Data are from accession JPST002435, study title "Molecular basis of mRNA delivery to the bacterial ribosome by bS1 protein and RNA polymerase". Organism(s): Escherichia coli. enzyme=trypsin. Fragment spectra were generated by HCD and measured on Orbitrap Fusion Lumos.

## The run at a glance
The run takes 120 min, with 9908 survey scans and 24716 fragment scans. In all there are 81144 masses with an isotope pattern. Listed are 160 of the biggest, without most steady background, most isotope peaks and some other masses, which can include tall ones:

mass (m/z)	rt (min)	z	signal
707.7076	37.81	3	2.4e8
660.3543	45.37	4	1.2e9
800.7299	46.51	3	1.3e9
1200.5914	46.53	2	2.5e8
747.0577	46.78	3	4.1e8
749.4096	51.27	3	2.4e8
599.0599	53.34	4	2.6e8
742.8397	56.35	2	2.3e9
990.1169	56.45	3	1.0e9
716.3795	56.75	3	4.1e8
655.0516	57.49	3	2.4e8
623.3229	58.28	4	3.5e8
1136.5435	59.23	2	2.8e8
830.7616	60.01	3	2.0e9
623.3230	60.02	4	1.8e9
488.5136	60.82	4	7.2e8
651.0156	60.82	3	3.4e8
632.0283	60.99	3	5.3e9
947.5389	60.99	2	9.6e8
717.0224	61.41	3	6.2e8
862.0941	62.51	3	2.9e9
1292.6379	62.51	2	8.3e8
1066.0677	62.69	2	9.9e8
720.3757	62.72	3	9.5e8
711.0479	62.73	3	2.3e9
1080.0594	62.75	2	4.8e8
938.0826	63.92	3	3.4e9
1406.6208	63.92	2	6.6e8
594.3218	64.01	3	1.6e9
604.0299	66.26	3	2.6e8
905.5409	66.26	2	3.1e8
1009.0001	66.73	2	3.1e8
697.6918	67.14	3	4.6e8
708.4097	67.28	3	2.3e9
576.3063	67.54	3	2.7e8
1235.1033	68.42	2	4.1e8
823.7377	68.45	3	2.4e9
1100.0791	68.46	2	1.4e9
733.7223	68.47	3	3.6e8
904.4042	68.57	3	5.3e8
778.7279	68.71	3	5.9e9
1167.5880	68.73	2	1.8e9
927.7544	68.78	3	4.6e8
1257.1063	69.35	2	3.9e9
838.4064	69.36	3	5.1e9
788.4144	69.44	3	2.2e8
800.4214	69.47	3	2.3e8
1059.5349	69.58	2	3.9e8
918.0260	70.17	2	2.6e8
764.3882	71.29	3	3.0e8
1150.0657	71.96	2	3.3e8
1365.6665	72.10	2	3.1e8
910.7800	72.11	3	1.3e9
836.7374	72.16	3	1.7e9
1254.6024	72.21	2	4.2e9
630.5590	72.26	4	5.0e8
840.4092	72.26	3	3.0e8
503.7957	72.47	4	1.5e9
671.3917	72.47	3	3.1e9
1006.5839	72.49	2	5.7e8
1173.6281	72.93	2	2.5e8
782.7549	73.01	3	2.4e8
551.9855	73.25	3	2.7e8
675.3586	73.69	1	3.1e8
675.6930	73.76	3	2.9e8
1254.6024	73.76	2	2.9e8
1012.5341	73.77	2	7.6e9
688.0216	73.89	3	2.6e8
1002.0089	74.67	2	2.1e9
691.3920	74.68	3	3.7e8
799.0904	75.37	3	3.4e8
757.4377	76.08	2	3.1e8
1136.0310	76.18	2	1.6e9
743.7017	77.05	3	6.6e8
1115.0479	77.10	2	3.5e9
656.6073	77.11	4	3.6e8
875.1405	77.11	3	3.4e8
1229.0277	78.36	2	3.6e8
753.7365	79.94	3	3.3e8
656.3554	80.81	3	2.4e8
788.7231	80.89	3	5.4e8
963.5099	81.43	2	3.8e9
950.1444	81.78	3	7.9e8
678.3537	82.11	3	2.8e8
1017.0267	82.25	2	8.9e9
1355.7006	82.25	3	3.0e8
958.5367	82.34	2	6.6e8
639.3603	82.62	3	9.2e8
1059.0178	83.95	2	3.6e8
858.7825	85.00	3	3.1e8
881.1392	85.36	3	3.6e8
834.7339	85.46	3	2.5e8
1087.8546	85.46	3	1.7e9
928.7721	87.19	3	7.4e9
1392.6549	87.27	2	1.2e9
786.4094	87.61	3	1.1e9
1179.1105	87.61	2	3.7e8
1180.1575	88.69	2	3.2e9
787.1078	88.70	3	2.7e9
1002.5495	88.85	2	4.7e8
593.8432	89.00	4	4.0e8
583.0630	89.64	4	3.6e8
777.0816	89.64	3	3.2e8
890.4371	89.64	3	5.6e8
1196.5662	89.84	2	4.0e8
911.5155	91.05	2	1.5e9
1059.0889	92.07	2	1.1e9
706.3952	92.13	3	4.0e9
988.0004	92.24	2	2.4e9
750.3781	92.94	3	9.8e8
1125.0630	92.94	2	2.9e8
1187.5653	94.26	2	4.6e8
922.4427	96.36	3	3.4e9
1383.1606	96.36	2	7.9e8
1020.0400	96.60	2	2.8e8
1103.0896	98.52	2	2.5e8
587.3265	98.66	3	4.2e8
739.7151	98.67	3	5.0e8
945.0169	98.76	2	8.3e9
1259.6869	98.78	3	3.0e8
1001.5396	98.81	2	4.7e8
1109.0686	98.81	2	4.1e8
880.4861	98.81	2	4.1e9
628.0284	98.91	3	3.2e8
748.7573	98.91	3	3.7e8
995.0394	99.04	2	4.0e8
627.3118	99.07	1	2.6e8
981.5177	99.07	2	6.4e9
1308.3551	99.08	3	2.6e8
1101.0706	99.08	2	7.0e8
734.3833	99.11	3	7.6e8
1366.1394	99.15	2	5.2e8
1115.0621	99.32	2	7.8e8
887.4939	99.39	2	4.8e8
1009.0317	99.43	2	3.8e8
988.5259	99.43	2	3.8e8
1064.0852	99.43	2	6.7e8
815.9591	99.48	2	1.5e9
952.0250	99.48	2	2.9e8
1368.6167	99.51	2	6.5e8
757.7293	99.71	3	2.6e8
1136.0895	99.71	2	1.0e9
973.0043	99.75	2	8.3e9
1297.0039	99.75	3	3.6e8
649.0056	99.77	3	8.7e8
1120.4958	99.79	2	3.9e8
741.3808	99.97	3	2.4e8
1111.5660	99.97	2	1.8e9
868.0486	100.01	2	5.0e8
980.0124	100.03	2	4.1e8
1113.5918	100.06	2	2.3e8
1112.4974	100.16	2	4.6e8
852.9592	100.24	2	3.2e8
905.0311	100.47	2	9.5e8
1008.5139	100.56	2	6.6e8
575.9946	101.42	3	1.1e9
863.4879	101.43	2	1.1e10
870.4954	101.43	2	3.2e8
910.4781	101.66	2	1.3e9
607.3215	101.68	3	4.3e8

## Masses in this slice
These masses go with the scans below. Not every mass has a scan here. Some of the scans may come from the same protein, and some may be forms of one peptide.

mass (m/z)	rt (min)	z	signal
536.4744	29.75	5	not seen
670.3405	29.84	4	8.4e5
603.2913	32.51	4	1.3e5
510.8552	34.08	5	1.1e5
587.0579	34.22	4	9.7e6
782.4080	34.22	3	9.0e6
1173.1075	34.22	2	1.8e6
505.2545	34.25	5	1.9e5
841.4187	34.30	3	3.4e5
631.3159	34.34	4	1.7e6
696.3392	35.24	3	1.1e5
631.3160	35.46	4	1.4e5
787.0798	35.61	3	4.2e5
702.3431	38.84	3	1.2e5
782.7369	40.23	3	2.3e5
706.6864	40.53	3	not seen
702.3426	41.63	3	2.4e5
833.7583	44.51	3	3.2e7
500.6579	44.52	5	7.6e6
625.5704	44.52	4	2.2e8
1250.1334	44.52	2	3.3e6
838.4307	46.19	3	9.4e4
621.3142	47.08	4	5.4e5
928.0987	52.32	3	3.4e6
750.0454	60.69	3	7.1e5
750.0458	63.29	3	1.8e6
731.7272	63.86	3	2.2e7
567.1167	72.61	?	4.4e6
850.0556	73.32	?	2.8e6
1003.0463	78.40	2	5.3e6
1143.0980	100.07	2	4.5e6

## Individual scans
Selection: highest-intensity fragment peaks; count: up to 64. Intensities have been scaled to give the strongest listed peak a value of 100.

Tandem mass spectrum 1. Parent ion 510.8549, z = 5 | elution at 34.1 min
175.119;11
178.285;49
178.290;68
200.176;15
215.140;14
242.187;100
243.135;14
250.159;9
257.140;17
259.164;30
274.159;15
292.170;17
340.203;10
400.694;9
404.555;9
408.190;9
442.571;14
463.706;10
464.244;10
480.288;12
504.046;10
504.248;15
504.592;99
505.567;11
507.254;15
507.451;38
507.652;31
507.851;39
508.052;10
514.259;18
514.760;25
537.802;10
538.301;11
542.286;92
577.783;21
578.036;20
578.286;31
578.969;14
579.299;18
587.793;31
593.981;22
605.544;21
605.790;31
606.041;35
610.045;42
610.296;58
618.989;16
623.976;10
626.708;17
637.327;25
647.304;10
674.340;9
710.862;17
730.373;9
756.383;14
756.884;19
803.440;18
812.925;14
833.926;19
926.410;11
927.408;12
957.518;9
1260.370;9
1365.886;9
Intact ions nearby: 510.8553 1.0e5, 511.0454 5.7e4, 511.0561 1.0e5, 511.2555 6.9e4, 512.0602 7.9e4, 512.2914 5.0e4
Ranking:
* LEEHGMTQLGENHDITLDVSRR [90%]
Protein: NADPH-dependent aldehyde reductase YqhD (yqhD, Q46856)
What each peak is:
175.119 y1
259.164 y4 2+
480.288 y8 2+
537.802 y9 2+
404.555 y10 3+
442.571 y11 3+
756.383 y13 2+
504.592 y13 3+
812.925 y14 2+
542.286 y14 3+
243.135 b2
926.410 b8
463.706 b8 2+
250.159 y4-H2O 2+
215.140 a2
507.254 p-H2O 5+
507.451 p-NH3 5+
507.652 p-NH3 5+ M+1
507.851 p-NH3 5+ M+2
508.052 p-NH3 5+ M+3
538.301 y9 2+ M+1
756.884 y13 2+ M+1
927.408 b8 M+1

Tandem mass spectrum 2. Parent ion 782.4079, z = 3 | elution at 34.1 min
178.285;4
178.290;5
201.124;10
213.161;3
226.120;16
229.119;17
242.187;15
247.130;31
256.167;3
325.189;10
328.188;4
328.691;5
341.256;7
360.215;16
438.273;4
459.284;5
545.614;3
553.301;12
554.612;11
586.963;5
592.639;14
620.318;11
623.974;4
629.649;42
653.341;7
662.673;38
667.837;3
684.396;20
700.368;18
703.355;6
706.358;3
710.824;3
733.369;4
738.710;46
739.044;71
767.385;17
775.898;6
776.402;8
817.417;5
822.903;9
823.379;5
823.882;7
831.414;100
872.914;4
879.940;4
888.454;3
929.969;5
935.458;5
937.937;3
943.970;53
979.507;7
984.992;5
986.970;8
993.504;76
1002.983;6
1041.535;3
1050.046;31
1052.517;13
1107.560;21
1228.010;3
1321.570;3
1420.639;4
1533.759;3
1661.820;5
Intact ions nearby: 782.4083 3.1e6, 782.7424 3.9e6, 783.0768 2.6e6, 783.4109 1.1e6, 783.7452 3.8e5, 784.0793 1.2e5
Ranking:
* LKVYAGNEHNHAAQQPQVLDI [99%]
Protein: Large ribosomal subunit protein uL13 (rplM, P0AA12)
What each peak is:
247.130 y2
360.215 y3
459.284 y4
684.396 y6
1002.983 y18 2+
1052.517 y19 2+
242.187 b2
341.256 b3
667.837 b12 2+
703.355 b13 2+
1533.759 b14
767.385 b14 2+
1661.820 b15
831.414 b15 2+
879.940 b16 2+
943.970 b17 2+
993.504 b18 2+
1050.046 b19 2+
1107.560 b20 2+
229.119 y2-H2O
822.903 b15-NH3 2+
935.458 b17-NH3 2+
984.992 b18-NH3 2+
1041.535 b19-NH3 2+
776.402 p-H2O 3+
213.161 internal-VL
226.120 internal-QP
325.189 internal-PQV
328.188 internal-VLD
438.273 internal-PQVL
553.301 internal-PQVLD

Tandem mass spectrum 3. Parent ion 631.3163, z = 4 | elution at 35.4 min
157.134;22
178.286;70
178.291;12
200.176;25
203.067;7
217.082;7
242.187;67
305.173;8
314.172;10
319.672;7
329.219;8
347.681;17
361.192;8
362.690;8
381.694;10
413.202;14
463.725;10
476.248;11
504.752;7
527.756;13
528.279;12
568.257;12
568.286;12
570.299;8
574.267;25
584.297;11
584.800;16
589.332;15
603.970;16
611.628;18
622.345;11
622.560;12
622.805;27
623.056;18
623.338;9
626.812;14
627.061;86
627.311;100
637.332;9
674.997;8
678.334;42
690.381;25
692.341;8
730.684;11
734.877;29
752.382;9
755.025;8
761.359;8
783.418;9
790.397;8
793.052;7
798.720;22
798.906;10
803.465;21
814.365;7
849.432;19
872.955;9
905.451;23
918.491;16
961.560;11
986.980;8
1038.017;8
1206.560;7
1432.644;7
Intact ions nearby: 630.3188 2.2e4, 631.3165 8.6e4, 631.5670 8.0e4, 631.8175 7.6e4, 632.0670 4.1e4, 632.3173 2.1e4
Ranking:
* KLEEHGMTQLGENHDITLDVSR [99%]
Protein: NADPH-dependent aldehyde reductase YqhD (yqhD, Q46856)
What each peak is:
476.248 y4
589.332 y5
690.381 y6
803.465 y7
918.491 y8
528.279 y9 2+
678.334 y12 2+
734.877 y13 2+
798.906 y14 2+
849.432 y15 2+
674.997 y18 3+
798.720 y21 3+
242.187 b2
637.332 b5
347.681 b6 2+
413.202 b7 2+
463.725 b8 2+
527.756 b9 2+
584.297 b10 2+
611.628 b16 3+
790.397 y14-NH3 2+
626.812 p-H2O 4+
627.061 p-NH3 4+
584.800 b10 2+ M+1
627.311 p-NH3 4+ M+1

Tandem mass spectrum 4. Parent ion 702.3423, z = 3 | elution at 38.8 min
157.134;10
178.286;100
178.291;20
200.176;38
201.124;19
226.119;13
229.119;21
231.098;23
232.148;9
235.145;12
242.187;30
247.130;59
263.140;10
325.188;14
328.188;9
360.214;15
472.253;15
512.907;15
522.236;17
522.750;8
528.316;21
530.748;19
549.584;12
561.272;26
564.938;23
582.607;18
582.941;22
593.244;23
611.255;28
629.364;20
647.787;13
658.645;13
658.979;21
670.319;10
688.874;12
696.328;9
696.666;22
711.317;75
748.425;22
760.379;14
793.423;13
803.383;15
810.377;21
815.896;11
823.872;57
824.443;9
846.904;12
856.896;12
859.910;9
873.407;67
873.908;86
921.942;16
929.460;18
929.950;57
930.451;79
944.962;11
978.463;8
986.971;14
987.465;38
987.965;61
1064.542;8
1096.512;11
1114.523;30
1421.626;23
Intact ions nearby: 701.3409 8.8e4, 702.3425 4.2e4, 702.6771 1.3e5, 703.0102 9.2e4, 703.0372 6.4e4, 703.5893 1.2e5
Ranking:
* VYAGN(+0.98)EHNHAAQQPQVLDI [30%]
* VYAGNEHN(+0.98)HAAQQPQVLDI [25%]
* VYAGNEHNHAAQQ(+0.98)PQVLDI [15%]
* VYAGNEHNHAAQ(+0.98)QPQVLDI [15%]
The doubt is over which residue is modified.
Protein: Large ribosomal subunit protein uL13 (rplM, P0AA12)
What each peak is for the first candidate:
247.130 y2
360.214 y3
921.942 y17 2+
263.140 b2
1421.626 b13
711.317 b13 2+
823.872 b15 2+
873.407 b16 2+
929.950 b17 2+
987.465 b18 2+
229.119 y2-H2O
978.463 b18-H2O 2+
235.145 a2
696.666 p-NH3 3+
325.188 internal-PQV
328.188 internal-VLD
873.908 b16 2+ M+1
930.451 b17 2+ M+1
987.965 b18 2+ M+1

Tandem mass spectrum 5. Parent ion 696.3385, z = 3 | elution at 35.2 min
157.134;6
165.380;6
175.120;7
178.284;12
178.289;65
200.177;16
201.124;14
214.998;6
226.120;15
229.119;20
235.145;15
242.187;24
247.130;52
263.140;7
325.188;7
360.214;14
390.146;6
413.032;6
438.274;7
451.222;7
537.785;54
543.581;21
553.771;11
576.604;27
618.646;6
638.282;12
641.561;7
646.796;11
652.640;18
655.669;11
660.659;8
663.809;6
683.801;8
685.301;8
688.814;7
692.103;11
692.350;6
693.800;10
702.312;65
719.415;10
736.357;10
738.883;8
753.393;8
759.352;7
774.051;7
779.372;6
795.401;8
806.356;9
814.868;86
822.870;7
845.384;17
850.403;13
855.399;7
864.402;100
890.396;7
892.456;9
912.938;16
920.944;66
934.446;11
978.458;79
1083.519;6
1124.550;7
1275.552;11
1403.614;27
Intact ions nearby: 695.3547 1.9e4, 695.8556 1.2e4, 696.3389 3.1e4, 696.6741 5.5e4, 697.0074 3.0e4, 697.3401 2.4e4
Ranking: no peptide assigned

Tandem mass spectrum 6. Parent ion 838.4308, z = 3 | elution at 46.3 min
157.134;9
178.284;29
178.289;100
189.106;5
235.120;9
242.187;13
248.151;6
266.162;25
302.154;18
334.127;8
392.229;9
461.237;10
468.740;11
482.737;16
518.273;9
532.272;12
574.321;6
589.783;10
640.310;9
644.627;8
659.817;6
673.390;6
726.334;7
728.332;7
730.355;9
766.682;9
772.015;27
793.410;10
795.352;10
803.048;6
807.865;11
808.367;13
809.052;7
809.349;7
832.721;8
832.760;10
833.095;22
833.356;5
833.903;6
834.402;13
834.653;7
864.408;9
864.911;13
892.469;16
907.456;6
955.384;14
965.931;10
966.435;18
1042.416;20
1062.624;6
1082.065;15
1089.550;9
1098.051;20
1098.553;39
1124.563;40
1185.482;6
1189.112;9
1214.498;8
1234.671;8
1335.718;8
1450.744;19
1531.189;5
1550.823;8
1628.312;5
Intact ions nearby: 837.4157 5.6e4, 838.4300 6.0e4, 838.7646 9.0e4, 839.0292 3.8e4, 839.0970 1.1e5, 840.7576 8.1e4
Ranking: unknown

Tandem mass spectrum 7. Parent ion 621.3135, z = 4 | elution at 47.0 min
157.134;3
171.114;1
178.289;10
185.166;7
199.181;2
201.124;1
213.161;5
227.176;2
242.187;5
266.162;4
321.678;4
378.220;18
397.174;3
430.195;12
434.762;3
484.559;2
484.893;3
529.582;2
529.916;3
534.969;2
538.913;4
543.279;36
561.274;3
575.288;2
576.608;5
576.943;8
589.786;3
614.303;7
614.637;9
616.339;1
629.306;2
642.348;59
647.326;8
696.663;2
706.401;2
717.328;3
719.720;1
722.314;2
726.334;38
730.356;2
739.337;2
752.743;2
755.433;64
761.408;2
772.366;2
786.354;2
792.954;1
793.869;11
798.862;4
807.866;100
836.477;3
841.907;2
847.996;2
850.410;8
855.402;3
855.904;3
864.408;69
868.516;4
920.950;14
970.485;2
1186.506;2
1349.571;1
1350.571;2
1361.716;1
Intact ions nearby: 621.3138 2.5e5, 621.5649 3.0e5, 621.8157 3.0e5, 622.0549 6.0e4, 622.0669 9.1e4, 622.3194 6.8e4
Ranking:
* HKAEYTPHVDTGDYIIVLN(-17.03)ADK [35%]
* something else [65%]
Protein: Large ribosomal subunit protein uL13 (rplM, P0AA12), if the peptide is right
What each peak is:
430.195 y4
543.279 y5
642.348 y6
321.678 y6 2+
755.433 y7
378.220 y7 2+
868.516 y8
434.762 y8 2+
266.162 b2
629.306 b5
730.356 b6
589.786 b10 2+
726.334 b13 2+
484.559 b13 3+
807.866 b14 2+
538.913 b14 3+
864.408 b15 2+
576.608 b15 3+
920.950 b16 2+
614.303 b16 3+
970.485 b17 2+
647.326 b17 3+
717.328 b13-H2O 2+
798.862 b14-H2O 2+
855.402 b15-H2O 2+
185.166 internal-IV-CO
199.181 internal-II-CO
213.161 internal-IV
227.176 internal-II
397.174 internal-LN(-17.03)AD
484.893 b13 3+ M+1
576.943 b15 3+ M+1
614.637 b16 3+ M+1
855.904 b15-H2O 2+ M+1

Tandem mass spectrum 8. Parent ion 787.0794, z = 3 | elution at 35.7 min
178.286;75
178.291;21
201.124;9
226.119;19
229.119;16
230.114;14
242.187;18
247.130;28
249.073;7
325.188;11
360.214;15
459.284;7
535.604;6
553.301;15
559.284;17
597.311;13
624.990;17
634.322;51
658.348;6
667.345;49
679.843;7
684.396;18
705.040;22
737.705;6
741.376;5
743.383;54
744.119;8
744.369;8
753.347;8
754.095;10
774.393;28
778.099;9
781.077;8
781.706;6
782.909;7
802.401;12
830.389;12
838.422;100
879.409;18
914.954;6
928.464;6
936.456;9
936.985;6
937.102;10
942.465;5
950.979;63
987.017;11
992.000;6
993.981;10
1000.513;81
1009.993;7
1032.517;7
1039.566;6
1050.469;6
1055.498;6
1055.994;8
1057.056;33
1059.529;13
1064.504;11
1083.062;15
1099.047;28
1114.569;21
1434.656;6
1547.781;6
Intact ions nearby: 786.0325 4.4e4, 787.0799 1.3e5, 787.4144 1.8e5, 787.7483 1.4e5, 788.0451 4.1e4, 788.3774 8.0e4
Against scan 2, this peptide measures about 14.01 Da heavier. Shared peaks include scan 2's b2, y2, y3, y4 and y6. Shifted by that mass, divided by the ion's charge: that scan's b14 to 1547.781, b14 2+ to 774.393, b15 2+ to 838.422, b17 2+ to 950.979, b18 2+ to 1000.513.
Ranking:
* LKVYAGNE(+14.02)HNHAAQQPQVLDI [75%]
* something else [25%]
Protein: Large ribosomal subunit protein uL13 (rplM, P0AA12), if the peptide is right
What each peak is:
247.130 y2
360.214 y3
459.284 y4
684.396 y6
667.345 y12 2+
928.464 y17 2+
1009.993 y18 2+
1059.529 y19 2+
242.187 b2
1547.781 b14
774.393 b14 2+
838.422 b15 2+
950.979 b17 2+
1000.513 b18 2+
1057.056 b19 2+
1114.569 b20 2+
229.119 y2-H2O
658.348 y12-H2O 2+
942.465 b17-NH3 2+
992.000 b18-NH3 2+
781.077 p-H2O 3+
226.119 internal-QP
325.188 internal-PQV
553.301 internal-PQVLD

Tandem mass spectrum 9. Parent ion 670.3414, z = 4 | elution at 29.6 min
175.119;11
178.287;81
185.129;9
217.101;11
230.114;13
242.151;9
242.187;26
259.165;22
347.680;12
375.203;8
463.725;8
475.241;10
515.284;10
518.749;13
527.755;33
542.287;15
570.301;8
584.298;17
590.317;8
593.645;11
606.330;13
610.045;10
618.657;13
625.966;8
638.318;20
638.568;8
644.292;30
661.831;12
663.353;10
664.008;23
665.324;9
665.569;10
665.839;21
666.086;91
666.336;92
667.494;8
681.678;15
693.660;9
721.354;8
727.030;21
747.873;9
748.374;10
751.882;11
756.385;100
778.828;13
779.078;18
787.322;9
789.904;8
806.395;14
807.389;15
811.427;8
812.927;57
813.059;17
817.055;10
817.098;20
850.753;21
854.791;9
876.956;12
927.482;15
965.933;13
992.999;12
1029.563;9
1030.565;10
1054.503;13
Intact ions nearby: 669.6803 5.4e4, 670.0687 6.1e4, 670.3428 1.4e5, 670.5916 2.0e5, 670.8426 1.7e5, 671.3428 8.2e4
Against scan 1, this peptide measures about 128.10 Da heavier. The peaks in common include scan 1's y1, y4 2+, y13 2+, y14 2+ and y14 3+. Shifted by that mass, divided by the ion's charge: that scan's b8 to 1054.503 (b9 here), b8 2+ to 527.755 (b9 2+ here).
Ranking:
* KLEEHGMTQLGENHDITLDVSRR [99%]
Protein: NADPH-dependent aldehyde reductase YqhD (yqhD, Q46856)
What each peak is:
175.119 y1
259.165 y4 2+
606.330 y10 2+
663.353 y11 2+
756.385 y13 2+
812.927 y14 2+
542.287 y14 3+
876.956 y15 2+
927.482 y16 2+
618.657 y16 3+
992.999 y17 2+
727.030 y19 3+
813.059 y21 3+
610.045 y21 4+
850.753 y22 3+
638.318 y22 4+
242.187 b2
347.680 b6 2+
463.725 b8 2+
1054.503 b9
527.755 b9 2+
584.298 b10 2+
721.354 b19 3+
747.873 y13-NH3 2+
807.389 b7-H2O
518.749 b9-H2O 2+
665.839 p-H2O 4+
666.086 p-NH3 4+
230.114 internal-TQ
242.151 internal-QL
638.568 y22 4+ M+1
666.336 p-NH3 4+ M+1
748.374 y13-NH3 2+ M+1

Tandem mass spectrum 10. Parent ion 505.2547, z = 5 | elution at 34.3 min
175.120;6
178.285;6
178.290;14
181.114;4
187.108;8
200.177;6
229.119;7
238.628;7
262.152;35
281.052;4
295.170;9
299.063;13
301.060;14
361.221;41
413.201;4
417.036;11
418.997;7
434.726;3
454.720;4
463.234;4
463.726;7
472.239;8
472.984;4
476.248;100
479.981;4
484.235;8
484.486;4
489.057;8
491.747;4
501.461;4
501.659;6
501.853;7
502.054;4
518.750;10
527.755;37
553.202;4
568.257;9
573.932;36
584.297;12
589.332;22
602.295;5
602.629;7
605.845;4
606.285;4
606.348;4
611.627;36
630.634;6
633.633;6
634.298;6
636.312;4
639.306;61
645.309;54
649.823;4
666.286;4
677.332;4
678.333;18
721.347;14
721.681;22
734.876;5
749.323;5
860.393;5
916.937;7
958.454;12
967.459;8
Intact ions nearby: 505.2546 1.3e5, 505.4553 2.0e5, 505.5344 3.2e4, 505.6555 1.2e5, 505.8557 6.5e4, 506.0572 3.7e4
Same neutral mass as scan 3, at another charge. Shared peaks include scan 3's b8 2+, b9 2+, b10 2+, b16 3+, y4, y5, y12 2+ and y13 2+.
Ranking:
* KLEEHGMTQLGENHDITLDVSR [99%]
Protein: NADPH-dependent aldehyde reductase YqhD (yqhD, Q46856)
What each peak is:
175.120 y1
262.152 y2
361.221 y3
181.114 y3 2+
476.248 y4
238.628 y4 2+
589.332 y5
295.170 y5 2+
649.823 y11 2+
678.333 y12 2+
734.876 y13 2+
413.201 b7 2+
463.726 b8 2+
527.755 b9 2+
584.297 b10 2+
677.332 b12 2+
860.393 b15 2+
573.932 b15 3+
916.937 b16 2+
611.627 b16 3+
967.459 b17 2+
645.309 b17 3+
721.347 b19 3+
454.720 b8-H2O 2+
518.750 b9-H2O 2+
958.454 b17-H2O 2+
501.853 p-NH3 5+
187.108 internal-VS
229.119 internal-DI
502.054 p-NH3 5+ M+1
721.681 b19 3+ M+1

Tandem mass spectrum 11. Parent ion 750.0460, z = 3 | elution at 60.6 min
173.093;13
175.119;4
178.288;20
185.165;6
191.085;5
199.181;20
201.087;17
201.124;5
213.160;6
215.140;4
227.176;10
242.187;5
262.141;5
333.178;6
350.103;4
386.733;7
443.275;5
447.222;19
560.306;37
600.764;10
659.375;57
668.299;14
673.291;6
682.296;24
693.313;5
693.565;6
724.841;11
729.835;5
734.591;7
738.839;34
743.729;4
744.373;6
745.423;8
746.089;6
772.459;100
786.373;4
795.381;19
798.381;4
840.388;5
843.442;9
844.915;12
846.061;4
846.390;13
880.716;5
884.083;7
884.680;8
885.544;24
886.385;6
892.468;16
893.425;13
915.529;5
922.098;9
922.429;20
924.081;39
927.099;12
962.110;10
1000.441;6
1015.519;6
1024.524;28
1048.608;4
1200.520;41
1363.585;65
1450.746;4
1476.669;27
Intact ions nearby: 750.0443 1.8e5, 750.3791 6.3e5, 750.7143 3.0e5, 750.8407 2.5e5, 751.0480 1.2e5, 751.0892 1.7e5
Ranking: not identified

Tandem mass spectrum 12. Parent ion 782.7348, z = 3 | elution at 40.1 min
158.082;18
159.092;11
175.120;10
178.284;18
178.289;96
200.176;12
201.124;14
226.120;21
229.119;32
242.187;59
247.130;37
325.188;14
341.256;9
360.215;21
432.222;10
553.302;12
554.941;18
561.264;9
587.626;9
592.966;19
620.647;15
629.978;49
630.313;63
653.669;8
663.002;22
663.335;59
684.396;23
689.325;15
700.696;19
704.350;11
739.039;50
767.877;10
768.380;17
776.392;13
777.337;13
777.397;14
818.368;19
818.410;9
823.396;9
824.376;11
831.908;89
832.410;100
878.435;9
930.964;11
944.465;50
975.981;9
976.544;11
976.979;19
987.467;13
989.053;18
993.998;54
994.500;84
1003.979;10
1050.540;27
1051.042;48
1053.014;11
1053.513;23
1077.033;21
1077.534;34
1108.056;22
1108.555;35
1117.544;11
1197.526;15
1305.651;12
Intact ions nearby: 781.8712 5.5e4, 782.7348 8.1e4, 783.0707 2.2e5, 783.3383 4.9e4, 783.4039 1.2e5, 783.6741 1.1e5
Ranking:
* LKVYAGN(+0.98)EHNHAAQQPQVLDI [35%]
* LKVYAGNEHN(+0.98)HAAQQPQVLDI [35%]
* LKVYAGNEHNHAAQ(+0.98)QPQVLDI [15%]
* something else [15%]
The doubt is over which residue is modified.
Protein: Large ribosomal subunit protein uL13 (rplM, P0AA12), if the peptide is right
What each peak is for the first candidate:
247.130 y2
360.215 y3
684.396 y6
1053.014 y19 2+
242.187 b2
341.256 b3
767.877 b14 2+
831.908 b15 2+
944.465 b17 2+
993.998 b18 2+
1050.540 b19 2+
1108.056 b20 2+
229.119 y2-H2O
1108.555 y20-NH3 2+
823.396 b15-NH3 2+
325.188 internal-PQV
553.302 internal-PQVLD
768.380 b14 2+ M+1
832.410 b15 2+ M+1
994.500 b18 2+ M+1
1051.042 b19 2+ M+1
1053.513 y19 2+ M+1

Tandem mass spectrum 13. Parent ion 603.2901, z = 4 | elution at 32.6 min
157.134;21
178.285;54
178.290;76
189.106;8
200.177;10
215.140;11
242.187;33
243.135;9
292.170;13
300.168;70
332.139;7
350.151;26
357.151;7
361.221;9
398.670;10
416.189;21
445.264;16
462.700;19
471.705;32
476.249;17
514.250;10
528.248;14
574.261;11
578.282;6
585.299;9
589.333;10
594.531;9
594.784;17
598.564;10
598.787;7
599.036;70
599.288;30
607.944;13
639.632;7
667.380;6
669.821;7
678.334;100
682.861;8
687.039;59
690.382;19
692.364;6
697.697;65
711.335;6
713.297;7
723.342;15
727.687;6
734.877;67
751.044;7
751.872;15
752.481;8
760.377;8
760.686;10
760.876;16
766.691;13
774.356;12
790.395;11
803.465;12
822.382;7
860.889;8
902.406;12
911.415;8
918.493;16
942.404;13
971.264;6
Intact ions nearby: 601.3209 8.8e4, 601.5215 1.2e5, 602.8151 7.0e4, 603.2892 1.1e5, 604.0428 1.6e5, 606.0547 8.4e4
Against scan 3, the neutral mass is about 112.10 Da lighter. The peaks in common include scan 3's y4, y5, y6, y7, y8, y12 2+ and y13 2+. Moved by the same mass, divided by the ion's charge: that scan's b7 2+ to 357.151 (b6 2+ here), b9 2+ to 471.705 (b8 2+ here), b10 2+ to 528.248 (b9 2+ here), b16 3+ to 574.261 (b15 3+ here).
Ranking:
* LEEHGM(+15.99)TQLGENHDITLDVSR [99%]
Protein: NADPH-dependent aldehyde reductase YqhD (yqhD, Q46856)
What each peak is:
361.221 y3
476.249 y4
589.333 y5
690.382 y6
803.465 y7
918.493 y8
585.299 y10 2+
678.334 y12 2+
734.877 y13 2+
723.342 y19 3+
243.135 b2
713.297 b6
357.151 b6 2+
942.404 b8
471.705 b8 2+
528.248 b9 2+
860.889 b15 2+
574.261 b15 3+
911.415 b16 2+
607.944 b16 3+
669.821 y12-NH3 2+
790.395 y14-NH3 2+
398.670 b7-H2O 2+
462.700 b8-H2O 2+
902.406 b16-H2O 2+
215.140 a2
598.787 p-H2O 4+
599.036 p-NH3 4+
599.288 p-NH3 4+ M+1

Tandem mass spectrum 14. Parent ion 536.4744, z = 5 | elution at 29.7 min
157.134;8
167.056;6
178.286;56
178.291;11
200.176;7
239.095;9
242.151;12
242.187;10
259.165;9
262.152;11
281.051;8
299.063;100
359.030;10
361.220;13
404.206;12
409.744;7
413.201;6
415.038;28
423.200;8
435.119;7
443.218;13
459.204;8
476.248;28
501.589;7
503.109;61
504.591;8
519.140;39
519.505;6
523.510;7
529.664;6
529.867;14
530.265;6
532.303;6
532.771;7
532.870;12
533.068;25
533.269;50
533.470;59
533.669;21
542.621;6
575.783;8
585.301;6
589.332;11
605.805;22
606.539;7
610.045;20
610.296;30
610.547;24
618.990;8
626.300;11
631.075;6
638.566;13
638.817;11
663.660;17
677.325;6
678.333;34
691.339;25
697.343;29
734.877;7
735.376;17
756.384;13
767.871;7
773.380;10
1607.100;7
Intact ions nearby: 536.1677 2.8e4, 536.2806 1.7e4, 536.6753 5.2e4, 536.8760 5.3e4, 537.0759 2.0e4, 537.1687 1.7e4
Same neutral mass as scan 9, in a different charge state and at about the same time. Shared peaks include that scan's b2, y4 2+ and y13 2+.
Ranking:
* KLEEHGMTQLGENHDITLDVSRR [60%]
* something else [40%]
Protein: NADPH-dependent aldehyde reductase YqhD (yqhD, Q46856), if the peptide is right
What each peak is:
259.165 y4 2+
756.384 y13 2+
504.591 y13 3+
242.187 b2
413.201 b7 2+
677.325 b12 2+
575.783 b10-NH3 2+
532.870 p-H2O 5+
533.068 p-NH3 5+
533.269 p-NH3 5+ M+1
533.470 p-NH3 5+ M+2
533.669 p-NH3 5+ M+3

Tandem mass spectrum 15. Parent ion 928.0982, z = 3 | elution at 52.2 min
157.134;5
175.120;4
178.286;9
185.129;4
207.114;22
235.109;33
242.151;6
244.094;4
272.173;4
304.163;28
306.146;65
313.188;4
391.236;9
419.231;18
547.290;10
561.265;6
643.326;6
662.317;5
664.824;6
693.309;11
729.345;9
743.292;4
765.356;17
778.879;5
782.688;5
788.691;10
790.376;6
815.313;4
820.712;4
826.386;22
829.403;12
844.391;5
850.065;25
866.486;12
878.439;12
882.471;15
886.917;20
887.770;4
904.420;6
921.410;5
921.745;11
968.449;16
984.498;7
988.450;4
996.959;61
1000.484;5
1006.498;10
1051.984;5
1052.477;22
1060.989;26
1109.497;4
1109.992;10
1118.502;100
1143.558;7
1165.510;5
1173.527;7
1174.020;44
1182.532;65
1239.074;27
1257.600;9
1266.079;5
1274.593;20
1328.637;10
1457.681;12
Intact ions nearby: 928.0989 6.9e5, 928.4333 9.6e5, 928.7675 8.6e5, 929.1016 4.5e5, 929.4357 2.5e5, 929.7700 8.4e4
Ranking:
* AYALQDQGYDTVEANHQLGFAADER [99%]
Protein: GTP cyclohydrolase-2 (ribA, P0A7I8)
What each peak is:
175.120 y1
304.163 y2
561.265 y5
765.356 y7
878.439 y8
1006.498 y9
1143.558 y10
1257.600 y11
1328.637 y12
664.824 y12 2+
1457.681 y13
729.345 y13 2+
778.879 y14 2+
829.403 y15 2+
886.917 y16 2+
968.449 y17 2+
996.959 y18 2+
1060.989 y19 2+
1118.502 y20 2+
1239.074 y22 2+
826.386 y22 3+
1274.593 y23 2+
850.065 y23 3+
904.420 y24 3+
235.109 b2
306.146 b3
419.231 b4
547.290 b5
662.317 b6
790.376 b7
988.450 y18-NH3 2+
1051.984 y19-H2O 2+
1052.477 y19-NH3 2+
1109.497 y20-H2O 2+
1109.992 y20-NH3 2+
1266.079 y23-NH3 2+
207.114 a2
391.236 a4
157.134 internal-AL-CO
185.129 internal-AL
242.151 internal-LQ
244.094 internal-QD
313.188 internal-ALQ

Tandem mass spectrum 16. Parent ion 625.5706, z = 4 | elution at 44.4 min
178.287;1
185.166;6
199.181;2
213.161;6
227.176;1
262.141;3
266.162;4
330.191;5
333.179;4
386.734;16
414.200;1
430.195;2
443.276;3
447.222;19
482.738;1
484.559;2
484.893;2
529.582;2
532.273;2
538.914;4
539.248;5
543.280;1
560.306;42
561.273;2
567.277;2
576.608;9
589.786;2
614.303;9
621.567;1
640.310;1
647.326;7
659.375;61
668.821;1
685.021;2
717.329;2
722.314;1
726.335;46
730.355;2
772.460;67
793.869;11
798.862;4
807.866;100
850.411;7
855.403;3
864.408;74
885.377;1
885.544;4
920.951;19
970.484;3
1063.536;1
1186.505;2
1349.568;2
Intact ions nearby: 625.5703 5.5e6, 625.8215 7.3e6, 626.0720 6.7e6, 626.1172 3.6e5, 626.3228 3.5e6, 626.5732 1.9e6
Ranking:
* HKAEYTPHVDTGDYIIVLNADK [99%]
Protein: Large ribosomal subunit protein uL13 (rplM, P0AA12)
What each peak is:
262.141 y2
333.179 y3
447.222 y4
560.306 y5
659.375 y6
330.191 y6 2+
772.460 y7
386.734 y7 2+
885.544 y8
443.276 y8 2+
266.162 b2
730.355 b6
482.738 b8 2+
1063.536 b9
532.273 b9 2+
589.786 b10 2+
640.310 b11 2+
668.821 b12 2+
726.335 b13 2+
484.559 b13 3+
807.866 b14 2+
538.914 b14 3+
864.408 b15 2+
576.608 b15 3+
920.951 b16 2+
614.303 b16 3+
970.484 b17 2+
647.326 b17 3+
685.021 b18 3+
430.195 y4-NH3
543.280 y5-NH3
717.329 b13-H2O 2+
798.862 b14-H2O 2+
855.403 b15-H2O 2+
185.166 internal-IV-CO
199.181 internal-II-CO
213.161 internal-IV
227.176 internal-II
414.200 internal-LNAD
484.893 b13 3+ M+1
539.248 b14 3+ M+1

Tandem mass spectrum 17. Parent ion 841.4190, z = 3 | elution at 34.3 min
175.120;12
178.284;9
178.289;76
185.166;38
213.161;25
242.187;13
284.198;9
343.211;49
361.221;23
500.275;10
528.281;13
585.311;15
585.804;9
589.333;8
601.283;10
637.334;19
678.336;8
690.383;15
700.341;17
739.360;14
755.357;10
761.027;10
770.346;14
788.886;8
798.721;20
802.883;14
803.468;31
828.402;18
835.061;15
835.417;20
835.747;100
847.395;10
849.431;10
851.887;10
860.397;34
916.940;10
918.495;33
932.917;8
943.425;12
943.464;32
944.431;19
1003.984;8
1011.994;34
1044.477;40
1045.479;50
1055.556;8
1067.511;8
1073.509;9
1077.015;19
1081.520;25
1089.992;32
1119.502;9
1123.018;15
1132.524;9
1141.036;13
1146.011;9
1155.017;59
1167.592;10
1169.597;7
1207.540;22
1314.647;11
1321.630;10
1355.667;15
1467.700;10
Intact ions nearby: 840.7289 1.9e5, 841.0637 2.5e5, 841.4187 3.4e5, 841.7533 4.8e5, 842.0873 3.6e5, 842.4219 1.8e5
The same neutral mass as scan 3, at another charge. Recurring here: scan 3's y5, y6, y7, y8, y9 2+, y12 2+, y15 2+ and y21 3+.
Ranking:
* KLEEHGMTQLGENHDITLDVSR [98%]
Protein: NADPH-dependent aldehyde reductase YqhD (yqhD, Q46856)
What each peak is:
175.120 y1
361.221 y3
589.333 y5
690.383 y6
803.468 y7
918.495 y8
1055.556 y9
528.281 y9 2+
1169.597 y10
1355.667 y12
678.336 y12 2+
849.431 y15 2+
943.464 y17 2+
1011.994 y18 2+
1141.036 y20 2+
761.027 y20 3+
798.721 y21 3+
242.187 b2
500.275 b4
637.334 b5
1167.592 b10
1467.700 b13
802.883 b14 2+
860.397 b15 2+
916.940 b16 2+
1081.520 b19 2+
343.211 y3-H2O
1067.511 y19-H2O 2+
1132.524 y20-NH3 2+
851.887 b15-NH3 2+
835.417 p-H2O 3+
835.747 p-NH3 3+
Probable co-eluting peptide: LVAM(+15.99)GGIGHTSC(+57.02)LYTDQDNQPAR, charge 3, m/z 840.73; its peaks: b2 213.161, b3 284.198, y5 585.311, y6 700.341, y7 828.402, y8 943.425, y9 1044.477, y10 1207.540

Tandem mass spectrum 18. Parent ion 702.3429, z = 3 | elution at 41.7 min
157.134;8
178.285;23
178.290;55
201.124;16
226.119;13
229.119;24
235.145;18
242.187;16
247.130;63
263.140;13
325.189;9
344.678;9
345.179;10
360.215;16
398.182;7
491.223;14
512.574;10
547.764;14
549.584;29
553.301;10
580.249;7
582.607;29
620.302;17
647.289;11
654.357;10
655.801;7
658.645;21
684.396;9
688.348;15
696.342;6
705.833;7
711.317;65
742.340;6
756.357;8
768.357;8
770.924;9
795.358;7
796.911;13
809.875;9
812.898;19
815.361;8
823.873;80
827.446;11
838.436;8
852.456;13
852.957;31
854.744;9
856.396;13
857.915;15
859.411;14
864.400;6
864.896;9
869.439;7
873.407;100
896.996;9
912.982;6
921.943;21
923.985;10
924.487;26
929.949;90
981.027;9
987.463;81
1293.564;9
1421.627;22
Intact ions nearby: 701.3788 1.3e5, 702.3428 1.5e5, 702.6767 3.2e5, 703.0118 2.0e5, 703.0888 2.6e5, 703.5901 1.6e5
Ranking:
* VYAGN(+0.98)EHNHAAQQPQVLDI [40%]
* VYAGNEHN(+0.98)HAAQQPQVLDI [30%]
* VYAGNEHNHAAQ(+0.98)QPQVLDI [15%]
* something else [15%]
The doubt is over which residue is modified.
Protein: Large ribosomal subunit protein uL13 (rplM, P0AA12)
What each peak is for the first candidate:
247.130 y2
360.215 y3
684.396 y6
857.915 y15 2+
921.943 y17 2+
263.140 b2
1293.564 b12
647.289 b12 2+
1421.627 b13
711.317 b13 2+
823.873 b15 2+
873.407 b16 2+
929.949 b17 2+
987.463 b18 2+
229.119 y2-H2O
815.361 b15-NH3 2+
864.400 b16-H2O 2+
864.896 b16-NH3 2+
235.145 a2
696.342 p-H2O 3+
226.119 internal-QP
325.189 internal-PQV
553.301 internal-PQVLD

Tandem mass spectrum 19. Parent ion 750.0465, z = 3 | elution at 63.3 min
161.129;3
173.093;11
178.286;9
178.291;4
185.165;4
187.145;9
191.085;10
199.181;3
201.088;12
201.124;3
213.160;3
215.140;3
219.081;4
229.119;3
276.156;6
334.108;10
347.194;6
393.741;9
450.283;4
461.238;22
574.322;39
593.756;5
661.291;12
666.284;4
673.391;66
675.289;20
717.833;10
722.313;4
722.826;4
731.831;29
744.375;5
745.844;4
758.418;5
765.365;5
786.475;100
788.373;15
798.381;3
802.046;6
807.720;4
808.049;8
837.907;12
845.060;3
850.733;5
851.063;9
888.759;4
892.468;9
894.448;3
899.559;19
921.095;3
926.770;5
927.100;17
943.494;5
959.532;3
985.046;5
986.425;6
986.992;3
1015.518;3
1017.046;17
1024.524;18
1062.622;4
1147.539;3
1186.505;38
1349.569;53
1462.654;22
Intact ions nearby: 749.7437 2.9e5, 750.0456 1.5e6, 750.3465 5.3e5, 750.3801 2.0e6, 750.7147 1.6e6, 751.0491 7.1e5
Ranking: unidentified

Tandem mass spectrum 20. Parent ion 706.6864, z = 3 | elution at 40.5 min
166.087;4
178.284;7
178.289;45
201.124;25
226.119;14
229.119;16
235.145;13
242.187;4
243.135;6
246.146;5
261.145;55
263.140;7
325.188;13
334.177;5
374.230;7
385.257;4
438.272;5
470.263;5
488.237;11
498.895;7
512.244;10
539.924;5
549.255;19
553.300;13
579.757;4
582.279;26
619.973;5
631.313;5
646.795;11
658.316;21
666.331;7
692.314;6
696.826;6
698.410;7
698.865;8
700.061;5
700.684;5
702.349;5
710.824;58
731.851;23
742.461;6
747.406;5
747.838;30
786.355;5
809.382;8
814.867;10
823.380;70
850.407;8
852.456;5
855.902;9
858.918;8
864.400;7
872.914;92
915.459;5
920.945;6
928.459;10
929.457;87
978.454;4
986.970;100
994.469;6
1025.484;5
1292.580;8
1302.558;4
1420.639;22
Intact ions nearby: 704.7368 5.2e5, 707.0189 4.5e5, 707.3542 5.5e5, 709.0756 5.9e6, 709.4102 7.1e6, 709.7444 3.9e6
Ranking: no peptide assigned

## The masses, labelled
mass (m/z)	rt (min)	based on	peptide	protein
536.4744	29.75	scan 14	KLEEHGMTQLGENHDITLDVSRR (uncertain)	yqhD, if the peptide is right
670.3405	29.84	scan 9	KLEEHGMTQLGENHDITLDVSRR	yqhD
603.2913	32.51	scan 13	LEEHGM(+15.99)TQLGENHDITLDVSR	yqhD
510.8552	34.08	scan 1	LEEHGMTQLGENHDITLDVSRR	yqhD
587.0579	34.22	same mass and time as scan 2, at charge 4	LKVYAGNEHNHAAQQPQVLDI	rplM
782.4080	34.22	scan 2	LKVYAGNEHNHAAQQPQVLDI	rplM
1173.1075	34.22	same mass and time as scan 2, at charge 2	LKVYAGNEHNHAAQQPQVLDI	rplM
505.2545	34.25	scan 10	KLEEHGMTQLGENHDITLDVSR	yqhD
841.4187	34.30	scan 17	KLEEHGMTQLGENHDITLDVSR	yqhD
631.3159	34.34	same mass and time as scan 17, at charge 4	KLEEHGMTQLGENHDITLDVSR	yqhD
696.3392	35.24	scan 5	unlabelled	-
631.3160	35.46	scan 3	KLEEHGMTQLGENHDITLDVSR	yqhD
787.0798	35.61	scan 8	LKVYAGNE(+14.02)HNHAAQQPQVLDI (uncertain)	rplM, if the peptide is right
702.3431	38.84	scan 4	VYAGN(+0.98)EHNHAAQQPQVLDI (site uncertain)	rplM
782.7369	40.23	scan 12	LKVYAGN(+0.98)EHNHAAQQPQVLDI (only a guess)	rplM, if the peptide is right
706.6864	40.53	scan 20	unlabelled	-
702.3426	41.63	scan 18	VYAGN(+0.98)EHNHAAQQPQVLDI (site uncertain)	rplM
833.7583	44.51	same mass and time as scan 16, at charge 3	HKAEYTPHVDTGDYIIVLNADK	rplM
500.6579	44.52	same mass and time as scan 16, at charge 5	HKAEYTPHVDTGDYIIVLNADK	rplM
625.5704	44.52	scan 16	HKAEYTPHVDTGDYIIVLNADK	rplM
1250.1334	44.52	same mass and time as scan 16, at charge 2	HKAEYTPHVDTGDYIIVLNADK	rplM
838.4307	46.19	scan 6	unlabelled	-
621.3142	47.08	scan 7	HKAEYTPHVDTGDYIIVLN(-17.03)ADK (only a guess)	rplM, if the peptide is right
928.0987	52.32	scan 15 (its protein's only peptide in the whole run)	AYALQDQGYDTVEANHQLGFAADER	ribA (rests on one peptide)
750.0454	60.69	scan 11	unlabelled	-
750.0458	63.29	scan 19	unlabelled	-
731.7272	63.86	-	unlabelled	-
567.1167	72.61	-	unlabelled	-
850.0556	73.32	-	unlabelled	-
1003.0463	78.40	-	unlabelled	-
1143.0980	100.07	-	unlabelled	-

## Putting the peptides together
- Scans 1, 3, 9, 10, 13 and 17: 4 peptides of NADPH-dependent aldehyde reductase YqhD (yqhD, Q46856). These scans cover residues 359-381 of its 387 residues. Scan 14 may belong here too.
- Scans 2, 4, 16 and 18: 3 peptides of Large ribosomal subunit protein uL13 (rplM, P0AA12). These scans cover residues 40-61 and 122-142 of its 142 residues. Scans 7, 8 and 12 may belong here too.